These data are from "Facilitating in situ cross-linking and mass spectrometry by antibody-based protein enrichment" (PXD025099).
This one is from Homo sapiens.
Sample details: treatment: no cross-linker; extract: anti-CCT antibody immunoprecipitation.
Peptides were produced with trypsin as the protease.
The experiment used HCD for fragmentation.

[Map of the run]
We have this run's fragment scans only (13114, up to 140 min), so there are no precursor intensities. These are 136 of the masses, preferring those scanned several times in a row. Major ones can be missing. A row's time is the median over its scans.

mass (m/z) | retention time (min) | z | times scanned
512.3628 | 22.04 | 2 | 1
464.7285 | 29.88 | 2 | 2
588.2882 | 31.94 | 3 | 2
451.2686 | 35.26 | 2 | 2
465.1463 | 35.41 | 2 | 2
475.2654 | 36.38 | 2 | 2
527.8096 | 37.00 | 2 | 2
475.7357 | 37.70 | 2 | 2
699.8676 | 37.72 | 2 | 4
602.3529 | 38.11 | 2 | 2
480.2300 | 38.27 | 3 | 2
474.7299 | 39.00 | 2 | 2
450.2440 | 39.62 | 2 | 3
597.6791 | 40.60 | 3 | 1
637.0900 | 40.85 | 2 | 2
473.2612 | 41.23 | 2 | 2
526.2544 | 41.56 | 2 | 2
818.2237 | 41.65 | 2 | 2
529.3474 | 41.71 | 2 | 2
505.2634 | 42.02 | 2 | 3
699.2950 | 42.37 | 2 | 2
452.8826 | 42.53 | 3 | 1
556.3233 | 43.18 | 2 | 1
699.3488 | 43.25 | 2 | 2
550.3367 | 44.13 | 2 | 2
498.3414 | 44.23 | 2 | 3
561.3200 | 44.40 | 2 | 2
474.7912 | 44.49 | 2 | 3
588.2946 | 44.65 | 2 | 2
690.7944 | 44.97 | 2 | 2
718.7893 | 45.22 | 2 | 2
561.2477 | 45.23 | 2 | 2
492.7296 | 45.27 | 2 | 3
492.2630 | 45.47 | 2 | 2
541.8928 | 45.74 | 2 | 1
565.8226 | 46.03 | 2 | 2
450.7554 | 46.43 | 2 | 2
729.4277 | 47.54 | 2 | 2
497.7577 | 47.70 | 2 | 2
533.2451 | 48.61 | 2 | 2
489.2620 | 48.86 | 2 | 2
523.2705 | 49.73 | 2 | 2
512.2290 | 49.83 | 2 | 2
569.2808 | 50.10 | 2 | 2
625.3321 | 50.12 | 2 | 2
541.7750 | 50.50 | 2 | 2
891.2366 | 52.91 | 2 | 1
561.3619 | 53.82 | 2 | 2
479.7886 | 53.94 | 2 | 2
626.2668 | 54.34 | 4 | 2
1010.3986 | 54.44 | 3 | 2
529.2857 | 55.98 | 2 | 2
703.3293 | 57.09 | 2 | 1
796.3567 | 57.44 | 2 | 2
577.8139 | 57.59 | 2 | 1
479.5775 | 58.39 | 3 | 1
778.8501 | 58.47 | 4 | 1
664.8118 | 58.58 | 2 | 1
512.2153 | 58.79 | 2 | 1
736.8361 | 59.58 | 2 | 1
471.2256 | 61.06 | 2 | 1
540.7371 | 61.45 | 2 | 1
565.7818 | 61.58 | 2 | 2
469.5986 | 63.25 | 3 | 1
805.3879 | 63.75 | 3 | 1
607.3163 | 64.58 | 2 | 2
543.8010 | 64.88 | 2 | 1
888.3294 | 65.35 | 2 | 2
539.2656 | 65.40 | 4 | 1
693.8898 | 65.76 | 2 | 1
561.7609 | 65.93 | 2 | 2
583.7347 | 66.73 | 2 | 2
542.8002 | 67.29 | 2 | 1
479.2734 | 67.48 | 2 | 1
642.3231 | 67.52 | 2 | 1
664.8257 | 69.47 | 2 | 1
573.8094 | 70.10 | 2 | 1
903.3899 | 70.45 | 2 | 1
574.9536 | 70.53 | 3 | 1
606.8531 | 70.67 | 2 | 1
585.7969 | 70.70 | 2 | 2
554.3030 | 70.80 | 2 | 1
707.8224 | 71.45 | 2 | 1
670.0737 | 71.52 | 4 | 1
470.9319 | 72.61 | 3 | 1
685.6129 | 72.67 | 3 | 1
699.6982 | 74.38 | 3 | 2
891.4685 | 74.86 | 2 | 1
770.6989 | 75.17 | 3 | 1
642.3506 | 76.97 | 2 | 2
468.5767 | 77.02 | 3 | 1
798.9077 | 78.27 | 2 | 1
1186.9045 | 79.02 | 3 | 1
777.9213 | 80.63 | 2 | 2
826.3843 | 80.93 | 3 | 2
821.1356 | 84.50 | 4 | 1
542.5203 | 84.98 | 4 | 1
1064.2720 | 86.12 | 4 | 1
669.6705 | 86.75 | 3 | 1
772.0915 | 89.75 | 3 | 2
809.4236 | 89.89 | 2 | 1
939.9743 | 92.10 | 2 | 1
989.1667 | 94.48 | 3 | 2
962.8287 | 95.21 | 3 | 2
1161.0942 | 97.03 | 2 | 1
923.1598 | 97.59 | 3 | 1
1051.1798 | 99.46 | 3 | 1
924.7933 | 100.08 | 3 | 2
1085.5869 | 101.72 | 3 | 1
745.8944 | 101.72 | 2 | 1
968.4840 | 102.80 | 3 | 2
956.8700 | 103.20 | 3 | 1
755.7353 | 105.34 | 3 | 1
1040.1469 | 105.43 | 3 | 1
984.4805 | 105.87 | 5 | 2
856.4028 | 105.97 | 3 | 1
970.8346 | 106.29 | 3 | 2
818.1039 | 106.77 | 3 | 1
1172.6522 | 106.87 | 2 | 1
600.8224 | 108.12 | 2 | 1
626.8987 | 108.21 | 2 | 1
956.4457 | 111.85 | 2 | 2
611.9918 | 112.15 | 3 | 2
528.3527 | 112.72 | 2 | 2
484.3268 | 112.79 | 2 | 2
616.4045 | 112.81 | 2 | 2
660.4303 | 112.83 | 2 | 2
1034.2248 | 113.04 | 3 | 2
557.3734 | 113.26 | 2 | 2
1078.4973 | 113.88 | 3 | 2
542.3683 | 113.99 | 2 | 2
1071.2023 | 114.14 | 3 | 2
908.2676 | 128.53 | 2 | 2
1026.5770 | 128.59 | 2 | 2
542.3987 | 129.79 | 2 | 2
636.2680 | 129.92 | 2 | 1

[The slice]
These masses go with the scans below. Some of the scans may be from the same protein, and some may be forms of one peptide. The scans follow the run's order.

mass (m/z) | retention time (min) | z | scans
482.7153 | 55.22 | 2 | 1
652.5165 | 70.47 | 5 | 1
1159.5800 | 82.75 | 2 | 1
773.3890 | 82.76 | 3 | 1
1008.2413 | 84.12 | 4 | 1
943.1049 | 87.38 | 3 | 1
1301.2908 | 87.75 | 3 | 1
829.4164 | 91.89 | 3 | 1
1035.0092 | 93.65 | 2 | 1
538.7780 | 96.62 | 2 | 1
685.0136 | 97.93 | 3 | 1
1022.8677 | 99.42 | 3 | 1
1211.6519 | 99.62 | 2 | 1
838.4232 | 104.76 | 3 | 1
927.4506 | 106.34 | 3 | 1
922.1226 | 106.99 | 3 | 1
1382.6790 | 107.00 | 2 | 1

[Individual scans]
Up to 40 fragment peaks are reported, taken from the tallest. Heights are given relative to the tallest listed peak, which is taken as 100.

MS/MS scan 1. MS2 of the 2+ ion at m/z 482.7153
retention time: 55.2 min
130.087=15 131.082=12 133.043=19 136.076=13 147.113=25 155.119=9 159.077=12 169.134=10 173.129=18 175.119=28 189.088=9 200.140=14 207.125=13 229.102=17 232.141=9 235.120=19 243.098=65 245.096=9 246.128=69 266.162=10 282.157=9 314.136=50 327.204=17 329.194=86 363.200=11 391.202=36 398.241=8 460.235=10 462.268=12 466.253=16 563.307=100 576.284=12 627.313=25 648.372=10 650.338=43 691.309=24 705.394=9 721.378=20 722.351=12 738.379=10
Putative peptide: C[+57.0215]LDGQPM[+15.9949]K
Reliability: fairly confident, 95%
From: Polymerase delta-interacting protein 3 (POLDIP3, Q9BY77)
Peaks accounted for:
246.128 → a2
391.202 → y3
147.113 → y1
627.313 → y6-CH4SO
691.309 → y6
133.043 → a1
327.204 → y3-CH4SO
130.087 → y1-NH3
576.284 → y5

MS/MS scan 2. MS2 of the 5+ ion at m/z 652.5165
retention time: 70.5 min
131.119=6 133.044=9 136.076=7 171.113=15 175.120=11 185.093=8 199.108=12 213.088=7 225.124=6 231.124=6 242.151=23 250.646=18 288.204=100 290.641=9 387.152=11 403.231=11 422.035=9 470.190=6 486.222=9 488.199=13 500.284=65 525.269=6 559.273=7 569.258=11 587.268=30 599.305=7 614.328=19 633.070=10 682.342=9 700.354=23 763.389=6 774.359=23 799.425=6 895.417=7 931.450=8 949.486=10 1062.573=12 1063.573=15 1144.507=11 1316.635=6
Putative peptide: TPSSDVLVFDYTKHPSKPDPSGEC[+57.0215]NPDLR
Reliability: fairly confident, 90%
From: Histone-binding protein RBBP4 (RBBP4, Q09028)
Peaks accounted for:
288.204 → y2
500.284 → y4
587.268 → b6
700.354 → b7
774.359 → y6
614.328 → y5
250.646 → y4^2
171.113 → a2
488.199 → b5
199.108 → b2
403.231 → y3
387.152 → internal PSSD
569.258 → b6-H2O
175.120 → y1
1144.507 → y10
682.342 → b7-H2O
486.222 → internal PSSDV
133.044 → imm(C(cam))
185.093 → internal PS
559.273 → a6
136.076 → imm(Y)
213.088 → internal PD
599.305 → internal PSSDVL
799.425 → b8
470.190 → b5-H2O
525.269 → internal PSKPD

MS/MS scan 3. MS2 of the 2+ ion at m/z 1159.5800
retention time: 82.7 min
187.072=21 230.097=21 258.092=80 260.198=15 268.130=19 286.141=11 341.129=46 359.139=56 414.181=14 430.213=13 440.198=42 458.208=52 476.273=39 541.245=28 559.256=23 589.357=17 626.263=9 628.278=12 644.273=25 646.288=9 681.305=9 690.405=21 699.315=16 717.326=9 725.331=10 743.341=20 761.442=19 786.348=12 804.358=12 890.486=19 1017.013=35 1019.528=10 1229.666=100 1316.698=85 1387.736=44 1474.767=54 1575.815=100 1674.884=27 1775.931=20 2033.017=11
Putative peptide: GEVPC[+57.0215]TVTSASPLEEATLSELK
Reliability: confident, 99%
From: ATP synthase peripheral stalk subunit OSCP, mitochondrial (ATP5PO, P48047)
Peaks accounted for:
1575.815 → y15
1229.666 → y11
1316.698 → y12
258.092 → internal PC[+57.0215]
359.139 → internal PC[+57.0215]T
1474.767 → y14
458.208 → internal VPC[+57.0215]T
341.129 → internal PC[+57.0215]T-H2O
1387.736 → y13
476.273 → y4
1017.013 → y19^2
1674.884 → y16
644.273 → b6
559.256 → internal PC[+57.0215]TVT
690.405 → y6
187.072 → b2
230.097 → internal PC[+57.0215]-CO
743.341 → b7
1775.931 → y17
268.130 → b3-H2O
761.442 → y7
890.486 → y8
589.357 → y5
260.198 → y2
286.141 → b3
2033.017 → y19
725.331 → b7-H2O
1019.528 → y9
646.288 → internal PC[+57.0215]TVTS
626.263 → b6-H2O

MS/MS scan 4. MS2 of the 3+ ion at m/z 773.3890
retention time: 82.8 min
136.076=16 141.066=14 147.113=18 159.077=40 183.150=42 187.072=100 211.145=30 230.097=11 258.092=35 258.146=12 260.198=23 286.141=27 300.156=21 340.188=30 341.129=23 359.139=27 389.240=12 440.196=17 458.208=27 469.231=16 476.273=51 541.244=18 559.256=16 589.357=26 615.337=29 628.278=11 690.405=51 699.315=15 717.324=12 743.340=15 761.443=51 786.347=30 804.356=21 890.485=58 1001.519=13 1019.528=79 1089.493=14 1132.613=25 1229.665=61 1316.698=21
Same neutral mass as scan 3, in a different charge state and at about the same time. Recurring here: scan 3's y4, y5, y6, y7, y8, y9, y11 and y12.
Putative peptide: GEVPC[+57.0215]TVTSASPLEEATLSELK
Reliability: confident, 99%
From: ATP synthase peripheral stalk subunit OSCP, mitochondrial (ATP5PO, P48047)
Peaks accounted for:
187.072 → b2
1019.528 → y9
1229.665 → y11
890.485 → y8
761.443 → y7
690.405 → y6
476.273 → y4
183.150 → internal PL-CO
159.077 → a2
258.092 → internal PC[+57.0215]
340.188 → internal PLE
211.145 → internal PL
615.337 → y11^2
286.141 → b3
359.139 → internal PC[+57.0215]T
458.208 → internal VPC[+57.0215]T
589.357 → y5
1132.613 → y10
341.129 → internal PC[+57.0215]T-H2O
260.198 → y2
1316.698 → y12
147.113 → y1
559.256 → internal PC[+57.0215]TVT
469.231 → internal PLEE
743.340 → b7
1089.493 → b11
1001.519 → y9-H2O
389.240 → y3
258.146 → a3
230.097 → internal PC[+57.0215]-CO

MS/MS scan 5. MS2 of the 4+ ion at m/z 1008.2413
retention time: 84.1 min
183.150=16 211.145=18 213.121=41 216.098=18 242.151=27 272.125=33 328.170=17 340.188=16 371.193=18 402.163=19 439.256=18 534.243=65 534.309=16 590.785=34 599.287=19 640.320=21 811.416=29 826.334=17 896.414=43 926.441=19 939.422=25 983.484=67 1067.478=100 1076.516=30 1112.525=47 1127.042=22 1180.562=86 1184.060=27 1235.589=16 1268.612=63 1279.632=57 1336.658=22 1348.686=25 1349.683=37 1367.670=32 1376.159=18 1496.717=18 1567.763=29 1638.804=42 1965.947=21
Putative peptide: IQAEHSESGQLVGVDLNTGEPMVAAEVGVWDNYC[+57.0215]VKK
Reliability: confident, 99%
From: T-complex protein 1 subunit zeta (CCT6A, P40227)
Peaks accounted for:
1067.478 → b10
1180.562 → b11
983.484 → y17^2
534.243 → b10^2
1268.612 → y10
1279.632 → b12
1112.525 → y8
1638.804 → y14
1349.683 → y11-H2O
590.785 → b11^2
272.125 → internal GVD
1367.670 → y11
1076.516 → y19^2
1567.763 → y13
811.416 → y6
242.151 → b2
1184.060 → y21^2
939.422 → b9
1127.042 → y20^2
1336.658 → b13
640.320 → b12^2
1965.947 → y17
402.163 → internal ESGQ
926.441 → y7
599.287 → internal PMVAAE
371.193 → internal VGVD
216.098 → internal NT
1496.717 → y12
1376.159 → y25^2
328.170 → internal PMV
534.309 → y4

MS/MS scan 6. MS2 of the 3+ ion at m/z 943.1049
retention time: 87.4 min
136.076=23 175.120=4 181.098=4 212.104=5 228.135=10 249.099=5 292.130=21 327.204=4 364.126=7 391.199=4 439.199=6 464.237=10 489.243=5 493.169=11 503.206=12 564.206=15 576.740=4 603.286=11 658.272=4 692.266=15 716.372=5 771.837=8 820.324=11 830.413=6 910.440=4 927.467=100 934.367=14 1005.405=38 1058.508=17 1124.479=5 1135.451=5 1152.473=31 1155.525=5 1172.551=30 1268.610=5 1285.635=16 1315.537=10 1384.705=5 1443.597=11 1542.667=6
Putative peptide: LEC[+57.0215]SGTVSAYC[+57.0215]SLNLPGSTDPPTSASR
Reliability: tentative, 60%
From: Arginine-fifty homeobox (ARGFX, A6NJG6), if the peptide is right
Peaks accounted for:
1172.551 → y12
136.076 → imm(Y)
1285.635 → y13
1315.537 → b12
830.413 → y8
1542.667 → b14
1155.525 → y12-NH3
1268.610 → y13-NH3
175.120 → y1

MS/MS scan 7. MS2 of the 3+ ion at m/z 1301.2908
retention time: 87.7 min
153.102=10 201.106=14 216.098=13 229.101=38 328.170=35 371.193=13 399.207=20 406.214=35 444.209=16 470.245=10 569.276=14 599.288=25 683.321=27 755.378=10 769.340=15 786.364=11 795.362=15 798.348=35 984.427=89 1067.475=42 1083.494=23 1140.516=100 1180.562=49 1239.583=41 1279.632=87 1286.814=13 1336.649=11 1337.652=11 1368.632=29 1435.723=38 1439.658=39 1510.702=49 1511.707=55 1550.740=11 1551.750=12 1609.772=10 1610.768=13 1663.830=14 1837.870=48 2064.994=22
Against scan 5, this peptide measures about 128.09 Da lighter. The peaks in common include that scan's b10, b11, b12 and b13. Moved by the same mass: that scan's y4 to 406.214 (y3 here), y6 to 683.321 (y5 here), y7 to 798.348 (y6 here), y8 to 984.427 (y7 here), y10 to 1140.516 (y9 here).
Putative peptide: IQAEHSESGQLVGVDLNTGEPMVAAEVGVWDNYC[+57.0215]VK
Reliability: confident, 98%
From: T-complex protein 1 subunit zeta (CCT6A, P40227)
Peaks accounted for:
1140.516 → y9
984.427 → y7
1279.632 → b12
1511.707 → y13 13C
1180.562 → b11
1510.702 → y13
1837.870 → y16
1067.475 → b10
1239.583 → y10
1439.658 → y12
229.101 → internal PM
1435.723 → b14
406.214 → y3
798.348 → y6
328.170 → internal PMV
1368.632 → y11
683.321 → y5
599.288 → internal PMVAAE
1083.494 → y8
2064.994 → b20
399.207 → internal PMVA
444.209 → internal DLNT
795.362 → b7
201.106 → internal PM-CO
569.276 → y4
1663.830 → b16
371.193 → internal VGVD
1610.768 → y14 13C
216.098 → internal NT
1551.750 → b15 13C
1337.652 → b13 13C
1336.649 → b13
1550.740 → b15
1609.772 → y14
470.245 → internal PMVAA

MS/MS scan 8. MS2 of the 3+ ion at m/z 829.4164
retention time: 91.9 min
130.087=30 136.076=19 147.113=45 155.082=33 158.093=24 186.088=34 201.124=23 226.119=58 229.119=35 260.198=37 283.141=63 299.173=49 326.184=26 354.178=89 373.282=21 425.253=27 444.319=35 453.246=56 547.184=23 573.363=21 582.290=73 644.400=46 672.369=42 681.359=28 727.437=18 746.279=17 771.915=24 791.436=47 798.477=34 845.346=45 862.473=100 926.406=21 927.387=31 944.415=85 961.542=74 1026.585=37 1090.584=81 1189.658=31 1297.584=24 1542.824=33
Putative peptide: NAIDDGC[+57.0215]VVPGAGAVEVAM[+15.9949]AEALIK
Reliability: confident, 99%
From: T-complex protein 1 subunit zeta (CCT6A, P40227)
Peaks accounted for:
862.473 → y8
354.178 → internal PGAGA
944.415 → b9
1090.584 → y10
961.542 → y9
283.141 → internal PGAG
226.119 → internal PGA
453.246 → internal PGAGAV
299.173 → b3
791.436 → y7
644.400 → y6
845.346 → b8
147.113 → y1
260.198 → y2
1026.585 → y10-CH4SO
229.119 → internal ID
444.319 → y4
798.477 → y8-CH4SO
186.088 → b2
155.082 → internal PG
1542.824 → y16
1189.658 → y11
927.387 → b9-NH3
130.087 → y1-NH3
158.093 → a2
1297.584 → b14
771.915 → y16^2
201.124 → internal ID-CO
926.406 → b9-H2O
373.282 → y3
573.363 → y5
727.437 → y7-CH4SO
746.279 → b7

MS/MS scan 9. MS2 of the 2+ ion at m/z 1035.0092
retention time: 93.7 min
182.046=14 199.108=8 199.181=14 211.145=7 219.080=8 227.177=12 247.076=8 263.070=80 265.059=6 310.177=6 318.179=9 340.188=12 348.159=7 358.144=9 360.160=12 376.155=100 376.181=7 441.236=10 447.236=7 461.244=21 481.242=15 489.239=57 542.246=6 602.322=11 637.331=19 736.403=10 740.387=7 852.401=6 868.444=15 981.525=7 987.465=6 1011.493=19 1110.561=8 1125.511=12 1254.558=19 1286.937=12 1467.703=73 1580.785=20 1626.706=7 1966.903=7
Putative peptide: DM[+15.9949]IILPEMVGSMVGVYNGK
Reliability: confident, 99%
From: Small ribosomal subunit protein uS19 (RPS15, P62841)
Peaks accounted for:
376.155 → b3
263.070 → b2
1467.703 → y14
489.239 → b4
461.244 → a4
1580.785 → y15
1011.493 → y10
637.331 → y6
481.242 → y4
199.181 → internal II-CO
227.177 → internal II
360.160 → internal EMV
340.188 → internal LPE
602.322 → b5
736.403 → y7
318.179 → y3
358.144 → b3-H2O
219.080 → internal SM
1110.561 → y11
211.145 → internal LP
348.159 → a3

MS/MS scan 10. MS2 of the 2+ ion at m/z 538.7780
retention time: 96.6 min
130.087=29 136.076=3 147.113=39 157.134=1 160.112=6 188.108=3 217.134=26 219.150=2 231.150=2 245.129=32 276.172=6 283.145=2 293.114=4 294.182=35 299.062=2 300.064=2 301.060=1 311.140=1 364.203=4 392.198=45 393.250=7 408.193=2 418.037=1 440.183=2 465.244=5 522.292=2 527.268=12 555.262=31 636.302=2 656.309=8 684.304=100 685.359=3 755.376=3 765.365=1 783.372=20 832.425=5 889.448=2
Putative peptide: MLYEFFVK
Reliability: tentative, 55%
Other candidates: MLYEFVFK (doubtful, 10%)
The order of two neighbouring residues is in doubt.
From: tRNA selenocysteine 1-associated protein 1 (TRNAU1AP, Q9NX07), if the peptide is right
Fragments explained for the leading candidate:
684.304 → b5
147.113 → y1
245.129 → b2
130.087 → y1-NH3
217.134 → a2
656.309 → a5
393.250 → y3
832.425 → y6
293.114 → internal YE
136.076 → imm(Y)
440.183 → internal YEF
408.193 → b3

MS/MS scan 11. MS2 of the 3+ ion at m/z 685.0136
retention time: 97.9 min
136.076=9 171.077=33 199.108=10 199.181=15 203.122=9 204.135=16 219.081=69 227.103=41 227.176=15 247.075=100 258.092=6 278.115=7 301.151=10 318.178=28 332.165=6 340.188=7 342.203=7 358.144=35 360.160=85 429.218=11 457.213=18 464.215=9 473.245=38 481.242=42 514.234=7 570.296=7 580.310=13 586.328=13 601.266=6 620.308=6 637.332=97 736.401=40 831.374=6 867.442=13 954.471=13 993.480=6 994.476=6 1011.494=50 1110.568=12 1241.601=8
Against scan 9, this peptide measures about 15.98 Da lighter. Shared peaks include scan 9's y3, y4, y6, y7, y10 and y11. Moved by the same mass: scan 9's b4 to 473.245, b5 to 586.328.
Putative peptide: DMIILPEMVGSMVGVYNGK
Reliability: confident, 99%
From: Small ribosomal subunit protein uS19 (RPS15, P62841)
Peaks accounted for:
247.075 → b2
637.332 → y6
360.160 → b3
219.081 → a2
1011.494 → y10
481.242 → y4
227.103 → internal PE
736.401 → y7
473.245 → b4
358.144 → internal PEM
318.178 → y3
457.213 → internal PEMV
204.135 → y2
199.181 → internal II-CO
227.176 → internal II
954.471 → y9
580.310 → y5
586.328 → b5
867.442 → y8
1110.568 → y11
301.151 → y3-NH3
199.108 → internal PE-CO
464.215 → y4-NH3
136.076 → imm(Y)
1241.601 → y12
340.188 → internal LPE
278.115 → internal YN
514.234 → internal PEMVG
332.165 → a3
994.476 → y10-NH3
620.308 → y6-NH3
601.266 → internal PEMVGS
993.480 → y10-H2O

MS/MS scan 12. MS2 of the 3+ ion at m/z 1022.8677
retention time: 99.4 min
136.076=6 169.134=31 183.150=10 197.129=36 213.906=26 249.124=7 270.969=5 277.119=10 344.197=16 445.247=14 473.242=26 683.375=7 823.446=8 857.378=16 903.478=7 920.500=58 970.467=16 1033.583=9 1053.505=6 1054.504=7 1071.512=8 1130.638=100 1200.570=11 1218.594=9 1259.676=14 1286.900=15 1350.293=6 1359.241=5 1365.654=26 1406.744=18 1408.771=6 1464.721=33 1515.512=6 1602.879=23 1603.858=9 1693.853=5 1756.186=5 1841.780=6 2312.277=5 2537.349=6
Putative peptide: YAQDEHLITFFVPVFEPLPPQYFIR
Reliability: confident, 99%
From: U5 small nuclear ribonucleoprotein 200 kDa helicase (SNRNP200, O75643)
Peaks accounted for:
1130.638 → y9
920.500 → y7
197.129 → internal VP
1464.721 → b12
169.134 → internal VP-CO
1365.654 → b11
473.242 → internal PVFE
1602.879 → y13
1406.744 → y11
857.378 → b7
344.197 → internal FVP
970.467 → b8
1259.676 → y10
1200.570 → b10-H2O
277.119 → internal FE
1033.583 → y8
1218.594 → b10
823.446 → y6
1071.512 → b9
249.124 → internal TF
903.478 → y7-NH3
1054.504 → b9-H2O 13C
683.375 → internal PVFEPL
136.076 → imm(Y)
1053.505 → b9-H2O

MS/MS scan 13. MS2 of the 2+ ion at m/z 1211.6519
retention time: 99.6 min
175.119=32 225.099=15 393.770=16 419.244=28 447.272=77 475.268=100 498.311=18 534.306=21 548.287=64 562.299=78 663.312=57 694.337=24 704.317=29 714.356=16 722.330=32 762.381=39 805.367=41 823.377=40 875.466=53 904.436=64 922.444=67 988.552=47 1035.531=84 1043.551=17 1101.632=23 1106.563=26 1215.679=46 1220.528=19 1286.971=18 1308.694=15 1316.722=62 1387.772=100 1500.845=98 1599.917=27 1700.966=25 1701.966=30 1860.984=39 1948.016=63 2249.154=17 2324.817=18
Putative peptide: [-17.0265]-QLLHSC[+57.0215]TVIATNILLVDEIMR
Reliability: confident, 99%
From: T-complex protein 1 subunit zeta (CCT6A, P40227) (or a close relative)
Peaks accounted for:
1387.772 → y12
475.268 → b4
1500.845 → y13
1035.531 → b9
562.299 → b5
447.272 → a4
922.444 → b8
904.436 → b8-H2O
548.287 → y4
1948.016 → y17
1316.722 → y11
663.312 → y5
875.466 → y7
988.552 → y8
1215.679 → y10
805.367 → b7-H2O
823.377 → b7
762.381 → y6
1860.984 → y16
175.119 → y1
722.330 → b6
1701.966 → y15 13C
704.317 → b6-H2O
419.244 → y3
1599.917 → y14
1106.563 → b10
1700.966 → y15
694.337 → a6
1101.632 → y9
534.306 → a5
225.099 → internal HS

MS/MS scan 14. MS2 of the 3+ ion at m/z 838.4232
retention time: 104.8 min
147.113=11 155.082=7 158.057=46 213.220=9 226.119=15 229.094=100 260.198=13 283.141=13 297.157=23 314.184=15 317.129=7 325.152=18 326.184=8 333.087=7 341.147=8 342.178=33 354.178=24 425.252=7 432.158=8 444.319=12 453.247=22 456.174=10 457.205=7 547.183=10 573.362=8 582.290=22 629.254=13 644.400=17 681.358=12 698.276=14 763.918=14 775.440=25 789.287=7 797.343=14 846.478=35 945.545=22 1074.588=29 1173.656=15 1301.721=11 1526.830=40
Against scan 8, the neutral mass is about 27.02 Da heavier. Shared peaks include that scan's y1, y2, y4, y5 and y6.
Putative peptide: [+43.0058]-NAIDDGC[+57.0215]VVPGAGAVEVAMAEALIK
Reliability: fairly confident, 90%
From: T-complex protein 1 subunit zeta (CCT6A, P40227)
Peaks accounted for:
229.094 → b2
158.057 → b1
1526.830 → y16
846.478 → y8
342.178 → b3
1074.588 → y10
775.440 → y7
354.178 → internal PGAGA
945.545 → y9
453.247 → internal PGAGAV
325.152 → b3-NH3
644.400 → y6
314.184 → a3
226.119 → internal PGA
1173.656 → y11
763.918 → y16^2
629.254 → b6
260.198 → y2
283.141 → internal PGAG
444.319 → y4
147.113 → y1
1301.721 → y13
573.362 → y5
432.158 → internal DGC[+57.0215]V
789.287 → b7
155.082 → internal PG
457.205 → b4
317.129 → internal GC[+57.0215]V
333.087 → internal DGC[+57.0215]

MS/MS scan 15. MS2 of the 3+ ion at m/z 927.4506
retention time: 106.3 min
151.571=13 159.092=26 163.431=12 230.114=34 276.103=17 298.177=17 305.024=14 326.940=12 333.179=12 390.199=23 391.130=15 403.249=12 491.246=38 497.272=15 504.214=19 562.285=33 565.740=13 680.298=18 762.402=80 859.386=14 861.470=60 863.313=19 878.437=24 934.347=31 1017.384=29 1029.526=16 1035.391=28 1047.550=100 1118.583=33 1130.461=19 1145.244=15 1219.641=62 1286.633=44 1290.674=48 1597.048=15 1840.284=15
Putative peptide: M[+15.9949]QDLDEDATLTQLATAWVSLATGGEK
Reliability: confident, 99%
From: Coatomer subunit epsilon (COPE, O14579)
Peaks accounted for:
1047.550 → y10
762.402 → y8
1219.641 → y12
861.470 → y9
1290.674 → y13
491.246 → y5
230.114 → internal TQ
562.285 → y6
1118.583 → y11
934.347 → b8
1017.384 → b9-H2O
1035.391 → b9
159.092 → imm(W)
878.437 → y25^3
390.199 → y4
863.313 → b7
1130.461 → b10-H2O
504.214 → b4
276.103 → b2
391.130 → b3
333.179 → y3

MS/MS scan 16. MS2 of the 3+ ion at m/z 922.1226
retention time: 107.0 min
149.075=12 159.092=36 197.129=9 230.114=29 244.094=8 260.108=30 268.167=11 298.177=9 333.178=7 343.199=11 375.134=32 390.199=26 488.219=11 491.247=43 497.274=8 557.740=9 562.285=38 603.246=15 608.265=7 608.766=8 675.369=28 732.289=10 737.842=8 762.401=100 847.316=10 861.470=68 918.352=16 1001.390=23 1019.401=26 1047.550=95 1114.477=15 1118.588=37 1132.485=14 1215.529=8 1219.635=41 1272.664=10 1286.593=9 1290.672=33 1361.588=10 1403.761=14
Relative to scan 15, this peptide measures about 15.98 Da lighter. The peaks in common include that scan's y5, y6, y8, y9, y10, y11, y12 and y13. Moved by the same mass: that scan's b4 to 488.219, b7 to 847.316, b8 to 918.352, b9 to 1019.401.
Putative peptide: MQDLDEDATLTQLATAWVSLATGGEK
Reliability: confident, 99%
From: Coatomer subunit epsilon (COPE, O14579)
Peaks accounted for:
762.401 → y8
1047.550 → y10
861.470 → y9
491.247 → y5
1219.635 → y12
562.285 → y6
1118.588 → y11
159.092 → imm(W)
1290.672 → y13
375.134 → b3
260.108 → b2
230.114 → internal TQ
675.369 → y7
1019.401 → b9
390.199 → y4
1001.390 → b9-H2O
918.352 → b8
603.246 → b5
1114.477 → b10-H2O
1403.761 → y14
1132.485 → b10
488.219 → b4
343.199 → internal LTQ
1361.588 → b12
732.289 → b6
1272.664 → y13-H2O
847.316 → b7
244.094 → internal QD
1215.529 → b11-H2O
333.178 → y3

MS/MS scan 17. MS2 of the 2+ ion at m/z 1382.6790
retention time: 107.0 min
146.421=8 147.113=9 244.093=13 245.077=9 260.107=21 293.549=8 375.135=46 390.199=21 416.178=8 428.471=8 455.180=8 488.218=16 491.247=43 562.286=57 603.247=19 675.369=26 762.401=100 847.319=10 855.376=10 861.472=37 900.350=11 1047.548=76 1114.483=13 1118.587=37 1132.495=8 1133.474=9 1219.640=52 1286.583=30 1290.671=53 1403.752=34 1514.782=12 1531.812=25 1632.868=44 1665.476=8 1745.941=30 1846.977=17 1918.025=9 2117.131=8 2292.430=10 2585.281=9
Same neutral mass as scan 16, at another charge and at about the same time. Recurring here: scan 16's y7, y8, y9, y10, y11, y12, y13 and y14.
Putative peptide: MQDLDEDATLTQLATAWVSLATGGEK
Reliability: confident, 99%
From: Coatomer subunit epsilon (COPE, O14579)
Peaks accounted for:
762.401 → y8
1047.548 → y10
562.286 → y6
1290.671 → y13
1219.640 → y12
375.135 → b3
1632.868 → y16
491.247 → y5
861.472 → y9
1118.587 → y11
1403.752 → y14
1745.941 → y17
675.369 → y7
1531.812 → y15
260.107 → b2
390.199 → y4
603.247 → b5
1846.977 → y18
488.218 → b4
1114.483 → b10-H2O
244.093 → internal QD
1514.782 → y15-NH3
900.350 → b8-H2O
847.319 → b7
147.113 → y1
1918.025 → y19
245.077 → internal DE
1132.495 → b10

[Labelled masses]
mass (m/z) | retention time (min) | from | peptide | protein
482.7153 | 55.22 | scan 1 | C[+57.0215]LDGQPM[+15.9949]K | POLDIP3
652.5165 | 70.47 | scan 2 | TPSSDVLVFDYTKHPSKPDPSGEC[+57.0215]NPDLR | RBBP4
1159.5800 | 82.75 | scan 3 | GEVPC[+57.0215]TVTSASPLEEATLSELK | ATP5PO
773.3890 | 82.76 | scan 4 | GEVPC[+57.0215]TVTSASPLEEATLSELK | ATP5PO
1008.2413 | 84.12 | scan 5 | IQAEHSESGQLVGVDLNTGEPMVAAEVGVWDNYC[+57.0215]VKK | CCT6A
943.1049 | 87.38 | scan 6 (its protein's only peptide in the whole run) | LEC[+57.0215]SGTVSAYC[+57.0215]SLNLPGSTDPPTSASR (uncertain) | ARGFX, if the peptide is right (rests on one peptide)
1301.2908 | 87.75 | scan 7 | IQAEHSESGQLVGVDLNTGEPMVAAEVGVWDNYC[+57.0215]VK | CCT6A
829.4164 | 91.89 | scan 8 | NAIDDGC[+57.0215]VVPGAGAVEVAM[+15.9949]AEALIK | CCT6A
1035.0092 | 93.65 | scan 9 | DM[+15.9949]IILPEMVGSMVGVYNGK | RPS15
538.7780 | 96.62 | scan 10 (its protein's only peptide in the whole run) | MLYEFFVK (uncertain) | TRNAU1AP, if the peptide is right (rests on one peptide)
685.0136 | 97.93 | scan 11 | DMIILPEMVGSMVGVYNGK | RPS15
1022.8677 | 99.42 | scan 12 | YAQDEHLITFFVPVFEPLPPQYFIR | SNRNP200
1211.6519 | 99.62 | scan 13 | [-17.0265]-QLLHSC[+57.0215]TVIATNILLVDEIMR | CCT6A (or a close relative)
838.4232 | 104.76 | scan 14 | [+43.0058]-NAIDDGC[+57.0215]VVPGAGAVEVAMAEALIK | CCT6A
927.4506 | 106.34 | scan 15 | M[+15.9949]QDLDEDATLTQLATAWVSLATGGEK | COPE
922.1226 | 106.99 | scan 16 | MQDLDEDATLTQLATAWVSLATGGEK | COPE
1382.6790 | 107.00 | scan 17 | MQDLDEDATLTQLATAWVSLATGGEK | COPE

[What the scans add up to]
- Scans 5, 7, 8, 13 and 14: 4 peptides of T-complex protein 1 subunit zeta (CCT6A, P40227). These scans cover residues 400-424 and 466-523 of its 531 residues. 1 of the peptides could also come from a close relative.